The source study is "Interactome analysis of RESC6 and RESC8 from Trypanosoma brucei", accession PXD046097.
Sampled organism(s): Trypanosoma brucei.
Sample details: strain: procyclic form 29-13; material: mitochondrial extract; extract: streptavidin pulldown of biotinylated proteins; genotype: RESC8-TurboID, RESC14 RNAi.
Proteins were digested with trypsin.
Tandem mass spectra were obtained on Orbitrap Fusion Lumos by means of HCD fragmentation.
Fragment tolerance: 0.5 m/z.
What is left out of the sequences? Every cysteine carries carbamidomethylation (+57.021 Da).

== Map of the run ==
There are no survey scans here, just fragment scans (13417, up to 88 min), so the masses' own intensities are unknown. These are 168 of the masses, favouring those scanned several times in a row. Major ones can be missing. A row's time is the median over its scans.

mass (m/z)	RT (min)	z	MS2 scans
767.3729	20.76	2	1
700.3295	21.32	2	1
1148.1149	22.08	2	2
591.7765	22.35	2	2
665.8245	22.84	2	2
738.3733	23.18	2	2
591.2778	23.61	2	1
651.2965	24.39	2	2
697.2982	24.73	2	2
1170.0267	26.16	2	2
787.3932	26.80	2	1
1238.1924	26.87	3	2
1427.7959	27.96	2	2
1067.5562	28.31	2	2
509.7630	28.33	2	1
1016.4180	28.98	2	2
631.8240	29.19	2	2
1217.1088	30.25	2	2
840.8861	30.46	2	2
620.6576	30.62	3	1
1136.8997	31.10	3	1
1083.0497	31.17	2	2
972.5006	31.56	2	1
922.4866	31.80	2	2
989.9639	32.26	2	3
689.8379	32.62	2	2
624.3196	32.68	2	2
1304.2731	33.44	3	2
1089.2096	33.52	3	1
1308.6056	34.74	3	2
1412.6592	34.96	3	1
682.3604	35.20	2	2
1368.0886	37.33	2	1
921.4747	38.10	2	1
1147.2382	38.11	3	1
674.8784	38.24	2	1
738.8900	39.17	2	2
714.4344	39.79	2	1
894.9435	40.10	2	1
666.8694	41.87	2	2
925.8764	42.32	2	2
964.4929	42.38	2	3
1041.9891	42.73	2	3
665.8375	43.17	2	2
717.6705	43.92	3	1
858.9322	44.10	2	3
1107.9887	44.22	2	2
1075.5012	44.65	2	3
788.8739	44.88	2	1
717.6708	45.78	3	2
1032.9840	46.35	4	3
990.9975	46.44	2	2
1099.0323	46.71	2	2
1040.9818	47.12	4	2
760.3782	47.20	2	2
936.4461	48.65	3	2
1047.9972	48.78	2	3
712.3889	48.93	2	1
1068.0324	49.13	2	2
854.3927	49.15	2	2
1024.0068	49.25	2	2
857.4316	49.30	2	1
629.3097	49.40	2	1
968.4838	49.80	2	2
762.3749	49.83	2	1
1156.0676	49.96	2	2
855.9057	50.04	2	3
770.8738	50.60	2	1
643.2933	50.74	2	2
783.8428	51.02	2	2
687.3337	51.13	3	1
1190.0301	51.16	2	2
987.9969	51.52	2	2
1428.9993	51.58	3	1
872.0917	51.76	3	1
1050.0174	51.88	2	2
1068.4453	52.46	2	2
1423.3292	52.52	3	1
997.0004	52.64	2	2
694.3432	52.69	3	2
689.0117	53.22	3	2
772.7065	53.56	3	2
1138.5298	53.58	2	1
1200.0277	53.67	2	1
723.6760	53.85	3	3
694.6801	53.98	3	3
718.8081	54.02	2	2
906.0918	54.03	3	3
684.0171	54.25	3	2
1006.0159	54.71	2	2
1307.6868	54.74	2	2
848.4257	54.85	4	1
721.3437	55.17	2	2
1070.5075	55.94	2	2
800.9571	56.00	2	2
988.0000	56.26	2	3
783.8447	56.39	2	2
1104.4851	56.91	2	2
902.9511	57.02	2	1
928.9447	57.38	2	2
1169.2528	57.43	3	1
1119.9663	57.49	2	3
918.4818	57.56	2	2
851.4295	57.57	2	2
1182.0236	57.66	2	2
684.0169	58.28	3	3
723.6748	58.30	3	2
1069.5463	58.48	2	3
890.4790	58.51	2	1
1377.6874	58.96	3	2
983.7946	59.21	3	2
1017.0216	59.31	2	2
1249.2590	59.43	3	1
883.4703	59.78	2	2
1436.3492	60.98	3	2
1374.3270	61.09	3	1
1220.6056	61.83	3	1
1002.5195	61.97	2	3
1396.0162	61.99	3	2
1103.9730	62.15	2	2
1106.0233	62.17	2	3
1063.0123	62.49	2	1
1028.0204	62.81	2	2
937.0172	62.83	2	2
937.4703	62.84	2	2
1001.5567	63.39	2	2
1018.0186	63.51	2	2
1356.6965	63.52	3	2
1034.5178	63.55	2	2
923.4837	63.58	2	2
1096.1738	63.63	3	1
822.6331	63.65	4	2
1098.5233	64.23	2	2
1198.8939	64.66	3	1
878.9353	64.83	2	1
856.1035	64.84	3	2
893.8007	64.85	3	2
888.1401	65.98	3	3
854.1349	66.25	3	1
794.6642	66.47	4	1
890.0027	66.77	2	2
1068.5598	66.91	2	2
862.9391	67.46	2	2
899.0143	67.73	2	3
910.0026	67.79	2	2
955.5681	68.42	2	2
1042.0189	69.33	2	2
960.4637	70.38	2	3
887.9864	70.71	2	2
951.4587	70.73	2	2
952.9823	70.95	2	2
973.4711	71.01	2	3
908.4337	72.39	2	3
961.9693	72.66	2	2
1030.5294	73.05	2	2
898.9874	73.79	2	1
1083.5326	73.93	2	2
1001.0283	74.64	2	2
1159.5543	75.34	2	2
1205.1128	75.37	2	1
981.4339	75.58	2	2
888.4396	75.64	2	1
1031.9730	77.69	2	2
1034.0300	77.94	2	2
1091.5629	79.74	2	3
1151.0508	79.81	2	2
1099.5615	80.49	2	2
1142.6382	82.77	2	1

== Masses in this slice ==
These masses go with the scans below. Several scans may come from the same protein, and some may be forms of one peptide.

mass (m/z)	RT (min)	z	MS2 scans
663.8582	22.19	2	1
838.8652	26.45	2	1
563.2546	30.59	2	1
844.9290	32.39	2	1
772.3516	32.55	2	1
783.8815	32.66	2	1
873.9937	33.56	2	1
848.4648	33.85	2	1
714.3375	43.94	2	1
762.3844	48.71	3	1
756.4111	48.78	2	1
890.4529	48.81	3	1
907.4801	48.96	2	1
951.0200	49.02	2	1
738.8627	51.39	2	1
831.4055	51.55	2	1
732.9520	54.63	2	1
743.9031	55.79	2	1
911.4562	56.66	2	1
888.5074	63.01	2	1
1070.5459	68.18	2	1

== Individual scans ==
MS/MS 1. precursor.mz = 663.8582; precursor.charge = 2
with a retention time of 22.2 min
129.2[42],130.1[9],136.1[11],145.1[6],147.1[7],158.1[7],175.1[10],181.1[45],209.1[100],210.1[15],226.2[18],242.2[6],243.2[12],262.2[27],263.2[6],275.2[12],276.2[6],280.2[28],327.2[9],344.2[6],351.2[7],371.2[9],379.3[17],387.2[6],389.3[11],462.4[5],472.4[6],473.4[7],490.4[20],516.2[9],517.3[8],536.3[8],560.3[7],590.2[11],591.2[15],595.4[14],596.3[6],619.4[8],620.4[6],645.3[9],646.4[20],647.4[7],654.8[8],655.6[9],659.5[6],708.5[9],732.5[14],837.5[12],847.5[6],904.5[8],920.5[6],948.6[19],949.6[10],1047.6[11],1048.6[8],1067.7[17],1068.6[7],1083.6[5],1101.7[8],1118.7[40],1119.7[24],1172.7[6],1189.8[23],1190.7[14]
Assignment: HAAVTDLETNKK (confidence 99%)
From: 2-oxoglutarate dehydrogenase subunit, putative (Tb11.47.0004, Q387A7)
Fragment assignments: y(1)-H2O 129.2, y(1) 147.1, a(2) 181.1, b(2) 209.1, b(3)-H2O 262.2, y(2) 275.2, b(3) 280.2, a(4) 351.2, y(3)-H2O 371.2, b(4) 379.3, y(3) 389.3, b(5)-H2O 462.4, y(4)-H2O 472.4, y(4)-NH3 473.4, y(4) 490.4, b(6) 595.4, b(6)+i 596.3, y(5) 619.4, b(7) 708.5, y(6) 732.5, b(8) 837.5, y(7) 847.5, b(9)-H2O 920.5, y(8) 948.6, y(8)+i 949.6, y(9) 1047.6, y(9)+i 1048.6, y(10)-NH3 1101.7, y(10) 1118.7, y(10)+i 1119.7, y(11)-NH3 1172.7, y(11) 1189.8, y(11)+i 1190.7

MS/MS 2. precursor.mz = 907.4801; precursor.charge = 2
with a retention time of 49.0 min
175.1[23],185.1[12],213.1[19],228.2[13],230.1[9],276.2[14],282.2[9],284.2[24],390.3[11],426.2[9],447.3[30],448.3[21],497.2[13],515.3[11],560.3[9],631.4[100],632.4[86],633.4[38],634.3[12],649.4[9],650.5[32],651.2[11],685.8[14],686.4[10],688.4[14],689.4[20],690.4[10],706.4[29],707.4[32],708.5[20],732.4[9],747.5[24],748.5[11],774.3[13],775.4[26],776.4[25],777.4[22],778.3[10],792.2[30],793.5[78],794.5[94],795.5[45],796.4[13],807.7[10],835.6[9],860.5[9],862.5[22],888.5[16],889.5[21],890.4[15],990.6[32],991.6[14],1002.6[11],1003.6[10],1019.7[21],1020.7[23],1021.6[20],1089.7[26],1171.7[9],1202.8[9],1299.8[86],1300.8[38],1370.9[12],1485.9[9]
Assignment: SGSPDAPLVQDFTRPVK (confidence 99%)
From: 2-oxoglutarate dehydrogenase subunit, putative (Tb11.47.0004, Q387A7)
Fragment assignments: y(2)-H2O 228.2, b(5)-H2O 426.2, b(6)-H2O 497.2, b(6) 515.3, y(11)^2 650.5, b(8)-H2O 707.4, y(6) 747.5, y(6)+i 748.5, y(14)^2 792.2, y(15)^2 835.6, y(7) 862.5, y(8) 990.6, y(8)+i 991.6, y(9) 1089.7, y(10) 1202.8, y(11) 1299.8, y(11)+i 1300.8, y(12) 1370.9, y(13) 1485.9

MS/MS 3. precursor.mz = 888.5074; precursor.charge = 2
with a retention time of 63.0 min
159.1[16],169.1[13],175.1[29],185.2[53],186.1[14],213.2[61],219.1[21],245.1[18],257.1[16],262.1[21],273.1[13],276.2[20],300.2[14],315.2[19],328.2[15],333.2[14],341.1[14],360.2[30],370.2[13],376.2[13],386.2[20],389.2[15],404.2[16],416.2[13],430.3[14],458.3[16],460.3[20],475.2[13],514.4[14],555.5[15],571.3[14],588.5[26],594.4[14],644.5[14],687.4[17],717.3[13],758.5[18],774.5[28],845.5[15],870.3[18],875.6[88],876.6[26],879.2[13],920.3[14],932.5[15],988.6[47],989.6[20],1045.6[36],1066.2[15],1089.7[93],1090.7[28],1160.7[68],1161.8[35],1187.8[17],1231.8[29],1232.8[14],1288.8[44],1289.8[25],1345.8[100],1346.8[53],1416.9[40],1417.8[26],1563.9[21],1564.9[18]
Assignment: LVFAGGAATLTSVQALTR (confidence 99%)
From: Acyl-CoA oxidase C-terminal domain-containing protein (30M24.70, Q586U0)
Fragment assignments: y(1) 175.1, a(2) 185.2, b(2) 213.2, y(2) 276.2, b(3) 360.2, y(3) 389.2, y(4) 460.3, y(5)-NH3 571.3, y(5) 588.5, b(8) or y(6) 687.4, y(7) 774.5, y(8) 875.6, y(8)+i 876.6, y(9) 988.6, y(9)+i 989.6, y(10) 1089.7, y(10)+i 1090.7, y(11) 1160.7, y(11)+i 1161.8, y(12) 1231.8, y(12)+i 1232.8, y(13) 1288.8, y(13)+i 1289.8, y(14) 1345.8, y(14)+i 1346.8, y(15) 1416.9, y(15)+i 1417.8, y(16) 1563.9, y(16)+i 1564.9

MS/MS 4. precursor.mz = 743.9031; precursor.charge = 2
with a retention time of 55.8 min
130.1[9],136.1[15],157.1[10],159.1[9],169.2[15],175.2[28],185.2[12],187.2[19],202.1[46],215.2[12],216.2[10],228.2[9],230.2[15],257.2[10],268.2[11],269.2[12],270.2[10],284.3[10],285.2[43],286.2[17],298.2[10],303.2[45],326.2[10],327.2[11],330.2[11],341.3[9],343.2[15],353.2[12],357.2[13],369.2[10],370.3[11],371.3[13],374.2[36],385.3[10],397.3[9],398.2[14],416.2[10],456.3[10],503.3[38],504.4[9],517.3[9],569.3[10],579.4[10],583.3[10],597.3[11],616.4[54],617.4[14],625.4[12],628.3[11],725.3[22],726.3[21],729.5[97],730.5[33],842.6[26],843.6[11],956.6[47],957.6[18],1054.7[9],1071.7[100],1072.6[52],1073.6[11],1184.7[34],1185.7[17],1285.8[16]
Assignment: SNTIDNILLEAQR (confidence 99%)
From: 2-oxoisovalerate dehydrogenase subunit alpha (Tb10.70.7550, Q38CH4)
Fragment assignments: y(1)-H2O 157.1, y(1) 175.2, b(2)-NH3 185.2, b(2) 202.1, b(3)-H2O or y(2)-H2O 285.2, y(2) or b(3) 303.2, y(3)-NH3 357.2, y(3) 374.2, b(4)-H2O 398.2, b(4) 416.2, y(4) 503.3, y(4)+i 504.4, y(5) 616.4, y(5)+i 617.4, b(6)-NH3 628.3, y(6) 729.5, y(6)+i 730.5, y(7) 842.6, y(7)+i 843.6, y(8) 956.6, y(8)+i 957.6, y(9)-NH3 1054.7, y(9) 1071.7, y(9)+i 1072.6, y(10) 1184.7, y(10)+i 1185.7, y(11) 1285.8

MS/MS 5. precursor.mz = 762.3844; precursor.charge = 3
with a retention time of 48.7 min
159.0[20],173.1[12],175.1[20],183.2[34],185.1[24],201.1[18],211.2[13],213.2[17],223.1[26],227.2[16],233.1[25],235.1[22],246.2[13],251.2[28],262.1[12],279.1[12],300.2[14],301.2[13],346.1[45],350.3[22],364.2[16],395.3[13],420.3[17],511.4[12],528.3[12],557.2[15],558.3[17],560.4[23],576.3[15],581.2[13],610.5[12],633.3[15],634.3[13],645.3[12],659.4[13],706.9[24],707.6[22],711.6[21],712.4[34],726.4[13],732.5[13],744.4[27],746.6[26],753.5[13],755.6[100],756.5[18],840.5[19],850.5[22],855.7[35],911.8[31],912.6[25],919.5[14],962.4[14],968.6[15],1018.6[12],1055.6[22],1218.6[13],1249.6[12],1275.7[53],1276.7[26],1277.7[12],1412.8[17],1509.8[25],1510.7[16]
Assignment: YSLVLSLPHGYSGAGPEHSSAR (confidence 99%)
From: 2-oxoglutarate dehydrogenase subunit, putative (Tb11.47.0004, Q387A7)
Fragment assignments: y(1) 175.1, a(2) 223.1, b(2)-H2O 233.1, y(2) 246.2, b(2) 251.2, b(3) 364.2, y(4) 420.3, y(11)^2 528.3, y(5) 557.2, b(5)-H2O 558.3, b(5) 576.3, b(6)-H2O 645.3, b(12)^2 659.4, y(14)^2 706.9, y(15)^2 755.6, y(8) 840.5, y(17)^2 855.7, y(18)^2 911.8, y(10) 968.6, y(11) 1055.6, y(12) 1218.6, y(13) 1275.7, y(13)+i 1276.7, y(14) 1412.8, y(15) 1509.8, y(15)+i 1510.7

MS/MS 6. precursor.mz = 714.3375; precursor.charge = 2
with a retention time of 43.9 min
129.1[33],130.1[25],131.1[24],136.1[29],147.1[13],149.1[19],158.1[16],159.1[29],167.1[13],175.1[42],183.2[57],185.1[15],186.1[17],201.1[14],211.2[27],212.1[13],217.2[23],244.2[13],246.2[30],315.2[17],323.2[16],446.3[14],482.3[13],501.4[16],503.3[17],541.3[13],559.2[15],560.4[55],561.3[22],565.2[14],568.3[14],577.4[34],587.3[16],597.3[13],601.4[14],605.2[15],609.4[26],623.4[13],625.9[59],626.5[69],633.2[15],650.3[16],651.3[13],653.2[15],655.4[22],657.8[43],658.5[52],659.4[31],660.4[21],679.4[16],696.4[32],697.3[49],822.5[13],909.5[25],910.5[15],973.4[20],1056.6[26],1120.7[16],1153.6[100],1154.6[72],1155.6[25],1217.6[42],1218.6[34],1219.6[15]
Assignment: LPPFGTSYGM(ox)GER (confidence 99%)
From: Uncharacterized protein (Tb08.5H5.480, Q57UJ2)
Fragment assignments: immonium Y 136.1, y(1)-NH3 158.1, y(1) 175.1, a(2) 183.2, b(2) 211.2, y(5) 565.2, y(11)^2 609.4, y(12)^2 657.8, y(9) 973.4, y(10) 1120.7, y(11) 1217.6, y(11)+i 1218.6

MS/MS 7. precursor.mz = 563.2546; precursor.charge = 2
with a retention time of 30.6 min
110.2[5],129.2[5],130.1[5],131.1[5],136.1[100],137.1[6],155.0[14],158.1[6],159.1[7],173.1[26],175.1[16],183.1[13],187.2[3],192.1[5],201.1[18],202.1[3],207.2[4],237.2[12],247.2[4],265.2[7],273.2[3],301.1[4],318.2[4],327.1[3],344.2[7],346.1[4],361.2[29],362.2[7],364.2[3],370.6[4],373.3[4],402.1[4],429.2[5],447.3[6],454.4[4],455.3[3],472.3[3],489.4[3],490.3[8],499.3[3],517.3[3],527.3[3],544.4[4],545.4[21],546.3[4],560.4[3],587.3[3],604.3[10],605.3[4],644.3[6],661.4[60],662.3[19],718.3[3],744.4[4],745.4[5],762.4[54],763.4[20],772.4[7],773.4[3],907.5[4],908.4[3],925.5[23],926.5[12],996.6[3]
Assignment: EAYTGNEWR (confidence 99%)
From: Uncharacterized protein (Tb08.5H5.480, Q57UJ2)
Fragment assignments: immonium Y 136.1, y(1)-NH3 158.1, immonium W 159.1, a(2) 173.1, y(1) 175.1, b(2)-H2O 183.1, b(2) 201.1, y(2)-NH3 344.2, b(3)-H2O 346.1, y(2) 361.2, y(2)+i 362.2, b(3) 364.2, b(4)-H2O 447.3, y(3)-H2O 472.3, y(3) 490.3, y(4)-NH3 587.3, y(4) 604.3, y(4)+i 605.3, y(5)-NH3 644.3, y(5) 661.4, y(5)+i 662.3, y(6)-H2O 744.4, y(6)-NH3 745.4, y(6) 762.4, y(6)+i 763.4, y(7)-H2O 907.5, y(7) 925.5, y(7)+i 926.5, y(8) 996.6

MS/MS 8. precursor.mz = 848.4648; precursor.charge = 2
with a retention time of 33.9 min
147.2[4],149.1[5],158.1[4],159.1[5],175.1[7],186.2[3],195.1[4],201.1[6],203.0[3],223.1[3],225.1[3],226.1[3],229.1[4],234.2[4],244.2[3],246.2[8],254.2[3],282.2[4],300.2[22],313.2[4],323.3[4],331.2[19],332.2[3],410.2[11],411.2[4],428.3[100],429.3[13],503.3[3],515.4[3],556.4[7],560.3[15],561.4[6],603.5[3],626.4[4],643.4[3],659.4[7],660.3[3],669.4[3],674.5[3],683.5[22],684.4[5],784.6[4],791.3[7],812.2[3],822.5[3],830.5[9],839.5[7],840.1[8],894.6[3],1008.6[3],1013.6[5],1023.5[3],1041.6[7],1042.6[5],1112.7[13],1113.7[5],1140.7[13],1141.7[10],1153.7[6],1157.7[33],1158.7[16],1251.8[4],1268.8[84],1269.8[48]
Assignment: DISGPRPGNFVKPPSK (confidence 99%)
From: Uncharacterized protein (Tb08.5H5.480, Q57UJ2)
Fragment assignments: y(1) 147.2, a(2) 201.1, b(2) 229.1, y(2) 234.2, y(3)-H2O 313.2, y(3) 331.2, y(4)-H2O 410.2, y(4) 428.3, y(4)+i 429.3, y(5) 556.4, b(6) 626.4, b(13)^2 683.5, y(7)-H2O 784.6, b(9) 894.6, a(10) 1013.6, b(10)-H2O 1023.5, b(10) 1041.6, b(10)+i 1042.6, a(11) 1112.7, b(11) 1140.7, b(11)+i 1141.7, b(12)-NH3 1251.8, b(12) 1268.8, b(12)+i 1269.8

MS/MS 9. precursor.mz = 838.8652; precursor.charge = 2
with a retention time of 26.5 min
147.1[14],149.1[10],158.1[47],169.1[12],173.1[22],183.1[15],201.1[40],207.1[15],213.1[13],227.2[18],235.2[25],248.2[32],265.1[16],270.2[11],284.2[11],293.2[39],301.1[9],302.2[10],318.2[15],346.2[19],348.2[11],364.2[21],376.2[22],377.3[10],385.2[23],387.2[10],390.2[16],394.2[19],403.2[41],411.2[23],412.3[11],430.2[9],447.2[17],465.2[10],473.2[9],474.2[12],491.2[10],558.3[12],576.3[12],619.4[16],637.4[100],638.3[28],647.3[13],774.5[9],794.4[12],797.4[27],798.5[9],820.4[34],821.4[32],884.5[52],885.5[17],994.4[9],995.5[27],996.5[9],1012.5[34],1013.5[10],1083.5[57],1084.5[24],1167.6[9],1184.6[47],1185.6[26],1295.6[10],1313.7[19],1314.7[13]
Assignment: EAYETAQSCPEYTK (confidence 99%)
From: 2-oxoglutarate dehydrogenase subunit, putative (Tb11.47.0004, Q387A7)
Fragment assignments: y(1) 147.1, a(2) 173.1, b(2)-H2O 183.1, b(2) 201.1, y(2) 248.2, b(3)-H2O 346.2, b(3) 364.2, y(3)-NH3 394.2, y(3) 411.2, a(4) 465.2, b(5)-H2O 576.3, y(5)-H2O 619.4, y(5) 637.4, y(5)+i 638.3, b(6)-H2O 647.3, y(13)^2 774.5, y(6) 797.4, y(6)+i 798.5, y(7) 884.5, y(7)+i 885.5, y(8)-NH3 995.5, y(8)-NH3+i 996.5, y(8) 1012.5, y(8)+i 1013.5, y(9) 1083.5, y(9)+i 1084.5, y(10) 1184.6, y(10)+i 1185.6, y(11)-H2O 1295.6, y(11) 1313.7, y(11)+i 1314.7

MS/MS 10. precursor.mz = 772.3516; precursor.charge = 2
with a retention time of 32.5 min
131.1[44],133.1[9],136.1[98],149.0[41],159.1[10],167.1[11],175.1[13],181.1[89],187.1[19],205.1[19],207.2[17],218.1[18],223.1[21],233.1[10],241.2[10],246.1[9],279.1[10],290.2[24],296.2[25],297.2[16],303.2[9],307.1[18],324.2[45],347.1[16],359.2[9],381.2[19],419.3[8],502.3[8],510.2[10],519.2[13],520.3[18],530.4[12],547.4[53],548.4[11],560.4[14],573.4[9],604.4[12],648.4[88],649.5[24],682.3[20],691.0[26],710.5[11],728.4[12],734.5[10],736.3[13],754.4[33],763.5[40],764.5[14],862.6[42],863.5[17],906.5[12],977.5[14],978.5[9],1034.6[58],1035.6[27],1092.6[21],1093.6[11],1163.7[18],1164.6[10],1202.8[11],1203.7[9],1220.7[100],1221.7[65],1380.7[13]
Assignment: YCGEGDVDTPFRK (confidence 99%)
From: Uncharacterized protein (Tb08.5H5.480, Q57UJ2)
Fragment assignments: a(2) 296.2, y(2) 303.2, b(2) 324.2, b(3) 381.2, b(4) 510.2, y(4)-NH3 530.4, y(4) 547.4, y(4)+i 548.4, y(5) 648.4, y(5)+i 649.5, b(6) 682.3, y(12)^2 691.0, y(7) 862.6, y(7)+i 863.5, y(8) 977.5, y(8)+i 978.5, y(9) 1034.6, y(9)+i 1035.6, y(10) 1163.7, y(10)+i 1164.6, y(11) 1220.7, y(11)+i 1221.7, y(12) 1380.7

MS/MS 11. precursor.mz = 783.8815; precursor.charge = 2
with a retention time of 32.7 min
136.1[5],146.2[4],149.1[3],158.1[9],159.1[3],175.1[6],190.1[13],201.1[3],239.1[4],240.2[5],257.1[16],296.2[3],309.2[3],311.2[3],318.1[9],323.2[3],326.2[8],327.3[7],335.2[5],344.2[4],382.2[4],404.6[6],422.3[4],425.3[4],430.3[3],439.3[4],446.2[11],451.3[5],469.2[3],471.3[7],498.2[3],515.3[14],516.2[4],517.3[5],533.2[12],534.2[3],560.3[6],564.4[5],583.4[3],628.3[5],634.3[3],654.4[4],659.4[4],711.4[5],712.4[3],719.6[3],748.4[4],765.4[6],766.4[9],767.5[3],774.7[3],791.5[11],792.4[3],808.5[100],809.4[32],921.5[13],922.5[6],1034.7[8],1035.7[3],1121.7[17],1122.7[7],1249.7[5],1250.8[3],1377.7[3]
Assignment: (ac)-M(ox)QQSLIPGHNNNR (confidence 99%)
From: EF-hand domain-containing protein (Tb11.01.1625, Q383U3)
Fragment assignments: y(1)-NH3 158.1, y(1) 175.1, b(1) 190.1, b(2) 318.1, b(3) 446.2, b(4)-H2O 515.3, y(4) 517.3, b(4) 533.2, b(4)+i 534.2, b(5)-H2O 628.3, y(5) 654.4, y(6) 711.4, y(6)+i 712.4, y(7)-NH3 791.5, y(7)-NH3+i 792.4, y(7) 808.5, y(7)+i 809.4, y(8) 921.5, y(8)+i 922.5, y(9) 1034.7, y(9)+i 1035.7, y(10) 1121.7, y(10)+i 1122.7, y(11) 1249.7, y(11)+i 1250.8, y(12) 1377.7

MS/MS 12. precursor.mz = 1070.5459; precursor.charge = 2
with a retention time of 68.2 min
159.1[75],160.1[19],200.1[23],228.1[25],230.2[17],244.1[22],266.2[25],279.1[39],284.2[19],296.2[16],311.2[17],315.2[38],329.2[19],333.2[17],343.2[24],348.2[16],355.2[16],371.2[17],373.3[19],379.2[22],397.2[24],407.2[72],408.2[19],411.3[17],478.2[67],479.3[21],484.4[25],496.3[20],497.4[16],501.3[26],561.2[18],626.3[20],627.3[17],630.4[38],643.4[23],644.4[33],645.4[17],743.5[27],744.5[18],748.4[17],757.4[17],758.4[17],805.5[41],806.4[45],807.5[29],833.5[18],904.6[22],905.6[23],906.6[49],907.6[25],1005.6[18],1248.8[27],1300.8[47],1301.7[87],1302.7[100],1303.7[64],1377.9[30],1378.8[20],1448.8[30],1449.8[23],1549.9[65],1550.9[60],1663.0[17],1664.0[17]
Assignment: YDQAITAENEVYIEQLLK (confidence 99%)
From: 2-oxoglutarate dehydrogenase subunit, putative (Tb11.47.0004, Q387A7)
Fragment assignments: b(2) 279.1, y(3) 373.3, a(3) 379.2, b(3) 407.2, b(3)+i 408.2, b(4) 478.2, b(4)+i 479.3, y(4)-NH3 484.4, y(4) 501.3, y(5) 630.4, y(6) 743.5, y(7) 906.6, y(7)+i 907.6, y(8) 1005.6, y(10) 1248.8, y(11) 1377.9, y(11)+i 1378.8, y(12) 1448.8, y(12)+i 1449.8, y(13) 1549.9, y(13)+i 1550.9, y(14) 1663.0, y(14)+i 1664.0

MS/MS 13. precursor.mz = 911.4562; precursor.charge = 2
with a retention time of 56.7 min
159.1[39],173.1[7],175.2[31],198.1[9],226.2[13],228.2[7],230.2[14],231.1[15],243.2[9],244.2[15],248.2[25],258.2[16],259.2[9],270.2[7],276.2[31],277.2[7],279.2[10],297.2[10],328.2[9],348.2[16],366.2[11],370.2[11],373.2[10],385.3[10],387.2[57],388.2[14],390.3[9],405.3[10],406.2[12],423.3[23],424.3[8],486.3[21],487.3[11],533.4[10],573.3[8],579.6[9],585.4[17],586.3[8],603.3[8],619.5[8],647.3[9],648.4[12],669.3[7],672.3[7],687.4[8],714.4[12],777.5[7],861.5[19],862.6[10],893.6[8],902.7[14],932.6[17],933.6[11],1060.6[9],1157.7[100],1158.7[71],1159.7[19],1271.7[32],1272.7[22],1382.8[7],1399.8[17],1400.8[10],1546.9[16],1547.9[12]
Assignment: QFFQNPQAFEVVPDR (confidence 99%)
From: Uncharacterized protein (Tb08.5H5.480, Q57UJ2)
Fragment assignments: y(1) 175.2, a(2) 248.2, b(2)-H2O 258.2, b(2) 276.2, y(3)-NH3 370.2, y(3) 387.2, y(3)+i 388.2, b(3)-H2O 405.3, b(3)-NH3 406.2, b(3) 423.3, b(3)+i 424.3, y(4) 486.3, b(4)-H2O 533.4, y(10)^2 579.6, y(5) 585.4, y(5)+i 586.3, b(5)-H2O 647.3, b(5)-NH3 648.4, y(6) 714.4, y(7) 861.5, y(7)+i 862.6, precursor-H2O^2 902.7, y(8) 932.6, y(8)+i 933.6, y(9) 1060.6, y(10) 1157.7, y(10)+i 1158.7, y(11) 1271.7, y(11)+i 1272.7, y(12)-NH3 1382.8, y(12) 1399.8, y(12)+i 1400.8, y(13) 1546.9, y(13)+i 1547.9

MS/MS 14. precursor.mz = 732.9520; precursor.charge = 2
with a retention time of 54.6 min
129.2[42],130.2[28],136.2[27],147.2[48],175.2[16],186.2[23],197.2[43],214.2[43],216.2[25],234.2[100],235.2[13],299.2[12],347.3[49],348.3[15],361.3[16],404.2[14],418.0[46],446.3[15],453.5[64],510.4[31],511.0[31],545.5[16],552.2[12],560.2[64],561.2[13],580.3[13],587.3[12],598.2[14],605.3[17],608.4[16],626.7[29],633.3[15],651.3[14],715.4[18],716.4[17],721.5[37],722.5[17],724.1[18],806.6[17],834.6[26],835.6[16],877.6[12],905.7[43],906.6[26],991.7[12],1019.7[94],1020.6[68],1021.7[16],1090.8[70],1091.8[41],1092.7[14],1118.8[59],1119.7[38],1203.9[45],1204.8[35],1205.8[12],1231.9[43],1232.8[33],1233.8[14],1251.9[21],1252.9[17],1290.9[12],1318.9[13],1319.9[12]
Assignment: GRPPSLLLANVLSK (confidence 99%)
From: Uncharacterized protein (Tb08.5H5.480, Q57UJ2)
Fragment assignments: y(1)-H2O 129.2, y(1) 147.2, a(2) 186.2, b(2)-NH3 197.2, b(2) 214.2, y(2)-H2O 216.2, y(2) 234.2, y(3) 347.3, b(7)^2 361.3, b(8)^2 418.0, y(4) 446.3, b(9)^2 453.5, b(10)^2 510.4, b(11)^2 560.2, b(6) 608.4, y(12)^2 626.7, b(7) 721.5, b(7)+i 722.5, precursor-H2O^2 724.1, a(8) 806.6, b(8) 834.6, b(8)+i 835.6, a(9) 877.6, b(9) 905.7, b(9)+i 906.6, a(10) 991.7, b(10) 1019.7, b(10)+i 1020.6, b(11) 1118.8, b(11)+i 1119.7, b(12) 1231.9, b(12)+i 1232.8, y(12) 1251.9, y(12)+i 1252.9, a(13) 1290.9, b(13) 1318.9, b(13)+i 1319.9

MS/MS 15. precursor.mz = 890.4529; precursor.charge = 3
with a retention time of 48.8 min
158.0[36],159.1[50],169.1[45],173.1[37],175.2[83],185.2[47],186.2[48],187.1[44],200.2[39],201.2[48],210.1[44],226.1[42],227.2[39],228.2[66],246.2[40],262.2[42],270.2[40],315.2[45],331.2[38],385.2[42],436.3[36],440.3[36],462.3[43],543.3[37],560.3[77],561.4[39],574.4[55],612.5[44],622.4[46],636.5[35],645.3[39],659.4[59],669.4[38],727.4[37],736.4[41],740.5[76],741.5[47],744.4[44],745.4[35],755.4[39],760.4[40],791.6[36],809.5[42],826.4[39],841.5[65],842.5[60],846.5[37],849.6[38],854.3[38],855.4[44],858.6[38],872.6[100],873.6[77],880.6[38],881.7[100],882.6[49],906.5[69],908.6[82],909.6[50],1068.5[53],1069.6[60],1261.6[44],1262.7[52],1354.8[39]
Assignment: RQDVLQPAPQQFGEDSLDQTIQR (confidence 90%)
From: Uncharacterized protein (Tb03.1J15.780, Q57XV1)
Fragment assignments: y(1) 175.2, b(5) 612.5, y(5) 645.3, b(6) 740.5, b(6)+i 741.5, y(6) 760.4, b(15)^2 855.4, y(15)^2 881.7, b(8) 908.6, b(8)+i 909.6, y(11) or b(11) 1261.6

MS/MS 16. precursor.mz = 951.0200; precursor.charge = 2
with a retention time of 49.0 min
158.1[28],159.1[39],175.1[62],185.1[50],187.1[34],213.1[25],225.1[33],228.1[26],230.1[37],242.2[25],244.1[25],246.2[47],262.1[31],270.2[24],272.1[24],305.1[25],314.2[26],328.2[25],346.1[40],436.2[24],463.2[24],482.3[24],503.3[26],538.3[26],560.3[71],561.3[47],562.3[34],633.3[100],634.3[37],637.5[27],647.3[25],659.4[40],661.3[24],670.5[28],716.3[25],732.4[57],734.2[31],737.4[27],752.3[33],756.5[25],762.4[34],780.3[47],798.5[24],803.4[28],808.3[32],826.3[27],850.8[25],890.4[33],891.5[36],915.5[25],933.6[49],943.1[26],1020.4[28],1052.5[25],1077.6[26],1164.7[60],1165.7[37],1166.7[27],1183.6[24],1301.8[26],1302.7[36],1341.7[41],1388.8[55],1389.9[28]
Assignment: GLTQLSHSQVNVVSLYR (confidence 99%)
From: Uncharacterized protein (Tb03.1J15.780, Q57XV1)
Fragment assignments: y(1)-NH3 158.1, y(1) 175.1, a(3) 244.1, b(3) 272.1, y(4) 538.3, y(5) 637.5, b(7) 737.4, y(7) 850.8, y(9) 1077.6, y(10) 1164.7, y(11) 1301.8, y(12) 1388.8, y(12)+i 1389.9

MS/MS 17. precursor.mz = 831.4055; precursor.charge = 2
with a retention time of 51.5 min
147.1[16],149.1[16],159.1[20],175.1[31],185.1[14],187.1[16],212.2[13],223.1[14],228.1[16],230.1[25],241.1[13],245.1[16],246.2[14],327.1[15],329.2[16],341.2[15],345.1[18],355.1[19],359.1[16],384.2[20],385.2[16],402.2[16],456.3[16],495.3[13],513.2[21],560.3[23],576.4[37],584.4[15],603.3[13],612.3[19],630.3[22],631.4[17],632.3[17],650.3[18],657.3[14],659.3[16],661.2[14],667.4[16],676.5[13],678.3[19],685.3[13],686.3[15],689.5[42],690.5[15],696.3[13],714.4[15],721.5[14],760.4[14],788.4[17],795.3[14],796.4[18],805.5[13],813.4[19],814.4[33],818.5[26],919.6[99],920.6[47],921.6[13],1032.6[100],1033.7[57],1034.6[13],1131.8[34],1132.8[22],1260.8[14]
Assignment: GDGGDEVITELGSSGLR (confidence 99%)
From: Uncharacterized protein (Tb09.160.0410, Q38G00)
Fragment assignments: y(1) 175.1, b(3)-H2O 212.2, b(3) 230.1, y(3) 345.1, b(5)-H2O 384.2, b(5) 402.2, b(6)-H2O 513.2, y(6) 576.4, b(7)-H2O 612.3, b(7) 630.3, y(7) 689.5, y(7)+i 690.5, y(8) 818.5, y(9) 919.6, y(9)+i 920.6, y(10) 1032.6, y(10)+i 1033.7, y(11) 1131.8, y(11)+i 1132.8, y(12) 1260.8

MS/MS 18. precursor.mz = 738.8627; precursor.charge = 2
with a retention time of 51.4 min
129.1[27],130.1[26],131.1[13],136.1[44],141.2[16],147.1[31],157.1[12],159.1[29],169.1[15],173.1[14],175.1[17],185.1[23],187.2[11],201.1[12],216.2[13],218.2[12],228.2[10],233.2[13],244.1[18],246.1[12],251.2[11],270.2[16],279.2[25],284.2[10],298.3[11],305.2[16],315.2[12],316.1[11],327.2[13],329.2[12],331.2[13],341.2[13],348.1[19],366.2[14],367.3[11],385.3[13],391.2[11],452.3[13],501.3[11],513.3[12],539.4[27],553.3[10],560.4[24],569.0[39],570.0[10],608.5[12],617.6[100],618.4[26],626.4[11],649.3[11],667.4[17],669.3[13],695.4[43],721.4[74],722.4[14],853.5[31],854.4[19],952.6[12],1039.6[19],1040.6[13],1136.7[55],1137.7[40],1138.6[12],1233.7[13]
Assignment: GDAPPSVWQSFSAK (confidence 99%)
From: Amino acid transporter, putative (Tb11.01.7590, Q381J1)
Fragment assignments: y(1)-H2O 129.1, y(1) 147.1, immonium W 159.1, b(2) 173.1, a(3) 216.2, y(2) 218.2, b(3) 244.1, y(3) 305.2, b(4) 341.2, y(4) 452.3, y(5) 539.4, y(10)^2 569.0, y(11)^2 617.6, y(6) 667.4, y(7) 853.5, y(7)+i 854.4, y(8) 952.6, y(9) 1039.6, y(9)+i 1040.6, y(10) 1136.7, y(10)+i 1137.7, y(11) 1233.7

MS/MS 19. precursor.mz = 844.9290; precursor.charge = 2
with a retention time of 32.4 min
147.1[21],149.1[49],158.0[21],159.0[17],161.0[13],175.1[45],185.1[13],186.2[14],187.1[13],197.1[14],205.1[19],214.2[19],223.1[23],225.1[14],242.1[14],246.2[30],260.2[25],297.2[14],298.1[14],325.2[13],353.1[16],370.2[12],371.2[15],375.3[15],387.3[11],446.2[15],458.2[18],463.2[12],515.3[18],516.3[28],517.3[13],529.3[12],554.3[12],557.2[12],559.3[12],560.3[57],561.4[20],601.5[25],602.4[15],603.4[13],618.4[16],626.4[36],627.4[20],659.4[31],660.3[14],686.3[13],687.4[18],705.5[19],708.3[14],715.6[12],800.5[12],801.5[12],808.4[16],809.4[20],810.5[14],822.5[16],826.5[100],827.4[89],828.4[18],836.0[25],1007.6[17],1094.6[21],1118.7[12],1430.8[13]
Assignment: QLQNSGEVQSSDGVLK (confidence 99%)
From: Uncharacterized protein (10C8.75, Q587I1)
Fragment assignments: y(1) 147.1, a(2) 214.2, b(2)-NH3 225.1, b(2) 242.1, y(2) 260.2, b(3)-NH3 353.1, b(3) 370.2, b(5)-NH3 554.3, y(6) 618.4, y(7)-H2O 687.4, y(7) 705.5, precursor-H2O^2 836.0, y(11) 1118.7

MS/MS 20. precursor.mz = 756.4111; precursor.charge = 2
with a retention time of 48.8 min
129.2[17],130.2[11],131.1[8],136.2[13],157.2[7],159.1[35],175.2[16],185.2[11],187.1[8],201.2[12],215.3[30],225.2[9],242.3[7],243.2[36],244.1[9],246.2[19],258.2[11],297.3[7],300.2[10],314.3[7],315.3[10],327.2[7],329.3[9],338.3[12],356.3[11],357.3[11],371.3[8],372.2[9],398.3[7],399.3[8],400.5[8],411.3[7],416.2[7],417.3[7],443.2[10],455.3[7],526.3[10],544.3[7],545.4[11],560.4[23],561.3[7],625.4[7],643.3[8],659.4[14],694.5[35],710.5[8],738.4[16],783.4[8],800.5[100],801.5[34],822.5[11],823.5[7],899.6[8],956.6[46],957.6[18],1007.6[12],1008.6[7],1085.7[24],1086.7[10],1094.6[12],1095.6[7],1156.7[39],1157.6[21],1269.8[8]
Assignment: ELIAEGVPLNTEAR (confidence 99%)
From: Acyl-CoA oxidase C-terminal domain-containing protein (30M24.70, Q586U0)
Fragment assignments: y(1)-H2O 157.2, y(1) 175.2, a(2) 215.3, b(2)-H2O 225.2, b(2) 243.2, y(2) 246.2, b(3)-H2O 338.3, b(3) 356.3, y(3)-H2O 357.3, a(4) 399.3, b(7)-H2O 694.5, y(7)-NH3 783.4, y(7) 800.5, y(7)+i 801.5, y(8) 899.6, y(9) 956.6, y(9)+i 957.6, y(10) 1085.7, y(10)+i 1086.7, y(11) 1156.7, y(11)+i 1157.6, y(12) 1269.8

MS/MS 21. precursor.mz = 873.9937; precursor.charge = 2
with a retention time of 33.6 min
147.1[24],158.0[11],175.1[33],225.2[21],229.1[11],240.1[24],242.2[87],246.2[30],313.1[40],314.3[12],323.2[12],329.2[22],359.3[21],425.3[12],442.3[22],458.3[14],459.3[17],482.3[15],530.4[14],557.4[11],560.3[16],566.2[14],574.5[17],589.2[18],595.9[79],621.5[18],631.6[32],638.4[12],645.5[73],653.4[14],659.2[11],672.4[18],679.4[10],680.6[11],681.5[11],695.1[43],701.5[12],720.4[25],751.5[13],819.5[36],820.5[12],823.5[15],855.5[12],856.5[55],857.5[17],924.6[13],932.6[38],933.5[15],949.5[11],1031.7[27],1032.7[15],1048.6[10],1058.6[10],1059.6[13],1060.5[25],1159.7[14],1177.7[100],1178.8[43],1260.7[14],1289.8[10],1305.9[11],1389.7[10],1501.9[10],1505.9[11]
Assignment: LQAEKPGVHDDVVLVK (confidence 99%)
From: 2-oxoglutarate dehydrogenase subunit, putative (Tb11.47.0004, Q387A7)
Fragment assignments: y(1) 147.1, b(2)-NH3 225.2, y(2)-NH3 229.1, b(2) 242.2, y(2) 246.2, b(3) 313.1, y(3) 359.3, b(4)-NH3 425.3, b(4) 442.3, y(4) 458.3, y(5) 557.4, b(11)^2 595.9, b(12)^2 645.5, y(12)^2 653.4, y(6) 672.4, b(13)^2 695.1, b(14)^2 751.5, b(8) 823.5, y(8) 924.6, b(10)-NH3 1058.6, y(11)-H2O 1159.7, y(11) 1177.7, y(11)+i 1178.8, b(12) 1289.8, b(14) 1501.9, y(14) 1505.9

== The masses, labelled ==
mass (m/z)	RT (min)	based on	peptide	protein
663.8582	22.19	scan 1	HAAVTDLETNKK	2-oxoglutarate dehydrogenase subunit, putative (Q387A7)
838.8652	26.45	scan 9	EAYETAQSCPEYTK	2-oxoglutarate dehydrogenase subunit, putative (Q387A7)
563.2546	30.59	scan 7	EAYTGNEWR	Tb08.5H5.480
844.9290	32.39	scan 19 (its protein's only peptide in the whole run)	QLQNSGEVQSSDGVLK	10C8.75 (rests on one peptide)
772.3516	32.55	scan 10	YCGEGDVDTPFRK	Tb08.5H5.480
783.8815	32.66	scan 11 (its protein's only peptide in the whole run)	(ac)-M(ox)QQSLIPGHNNNR	EF-hand domain-containing protein (Q383U3) (rests on one peptide)
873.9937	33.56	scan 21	LQAEKPGVHDDVVLVK	2-oxoglutarate dehydrogenase subunit, putative (Q387A7)
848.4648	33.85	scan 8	DISGPRPGNFVKPPSK	Tb08.5H5.480
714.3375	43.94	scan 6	LPPFGTSYGM(ox)GER	Tb08.5H5.480
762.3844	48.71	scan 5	YSLVLSLPHGYSGAGPEHSSAR	2-oxoglutarate dehydrogenase subunit, putative (Q387A7)
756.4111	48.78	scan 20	ELIAEGVPLNTEAR	30M24.70
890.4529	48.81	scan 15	RQDVLQPAPQQFGEDSLDQTIQR	Tb03.1J15.780
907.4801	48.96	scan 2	SGSPDAPLVQDFTRPVK	2-oxoglutarate dehydrogenase subunit, putative (Q387A7)
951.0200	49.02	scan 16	GLTQLSHSQVNVVSLYR	Tb03.1J15.780
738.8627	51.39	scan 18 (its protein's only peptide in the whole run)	GDAPPSVWQSFSAK	Amino acid transporter, putative (Q381J1) (rests on one peptide)
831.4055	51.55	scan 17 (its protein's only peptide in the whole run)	GDGGDEVITELGSSGLR	Uncharacterized protein (Q38G00) (rests on one peptide)
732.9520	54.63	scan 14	GRPPSLLLANVLSK	Tb08.5H5.480
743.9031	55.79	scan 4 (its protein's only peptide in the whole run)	SNTIDNILLEAQR	2-oxoisovalerate dehydrogenase subunit alpha (Q38CH4) (rests on one peptide)
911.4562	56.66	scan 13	QFFQNPQAFEVVPDR	Tb08.5H5.480
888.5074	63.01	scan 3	LVFAGGAATLTSVQALTR	30M24.70
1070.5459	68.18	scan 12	YDQAITAENEVYIEQLLK	2-oxoglutarate dehydrogenase subunit, putative (Q387A7)

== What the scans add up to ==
- Scans 1, 2, 5, 9, 12 and 21: 6 peptides of 2-oxoglutarate dehydrogenase subunit, putative (Tb11.47.0004, Q387A7). These scans cover residues 34-51, 73-89, 541-554, 667-678, 752-773 and 897-912 of its 1008 residues.
- Scans 3 and 20: 2 peptides of Acyl-CoA oxidase C-terminal domain-containing protein (30M24.70, Q586U0). These scans cover residues 198-211 and 314-331 of its 728 residues.
- Scans 6, 7, 8, 10, 13 and 14: 6 peptides of Uncharacterized protein (Tb08.5H5.480, Q57UJ2). These scans cover residues 303-315, 512-520, 879-893, 944-959, 1007-1019 and 1108-1121 of its 1788 residues.
- Scans 15 and 16: 2 peptides of Uncharacterized protein (Tb03.1J15.780, Q57XV1). These scans cover residues 113-135 and 330-346 of its 831 residues.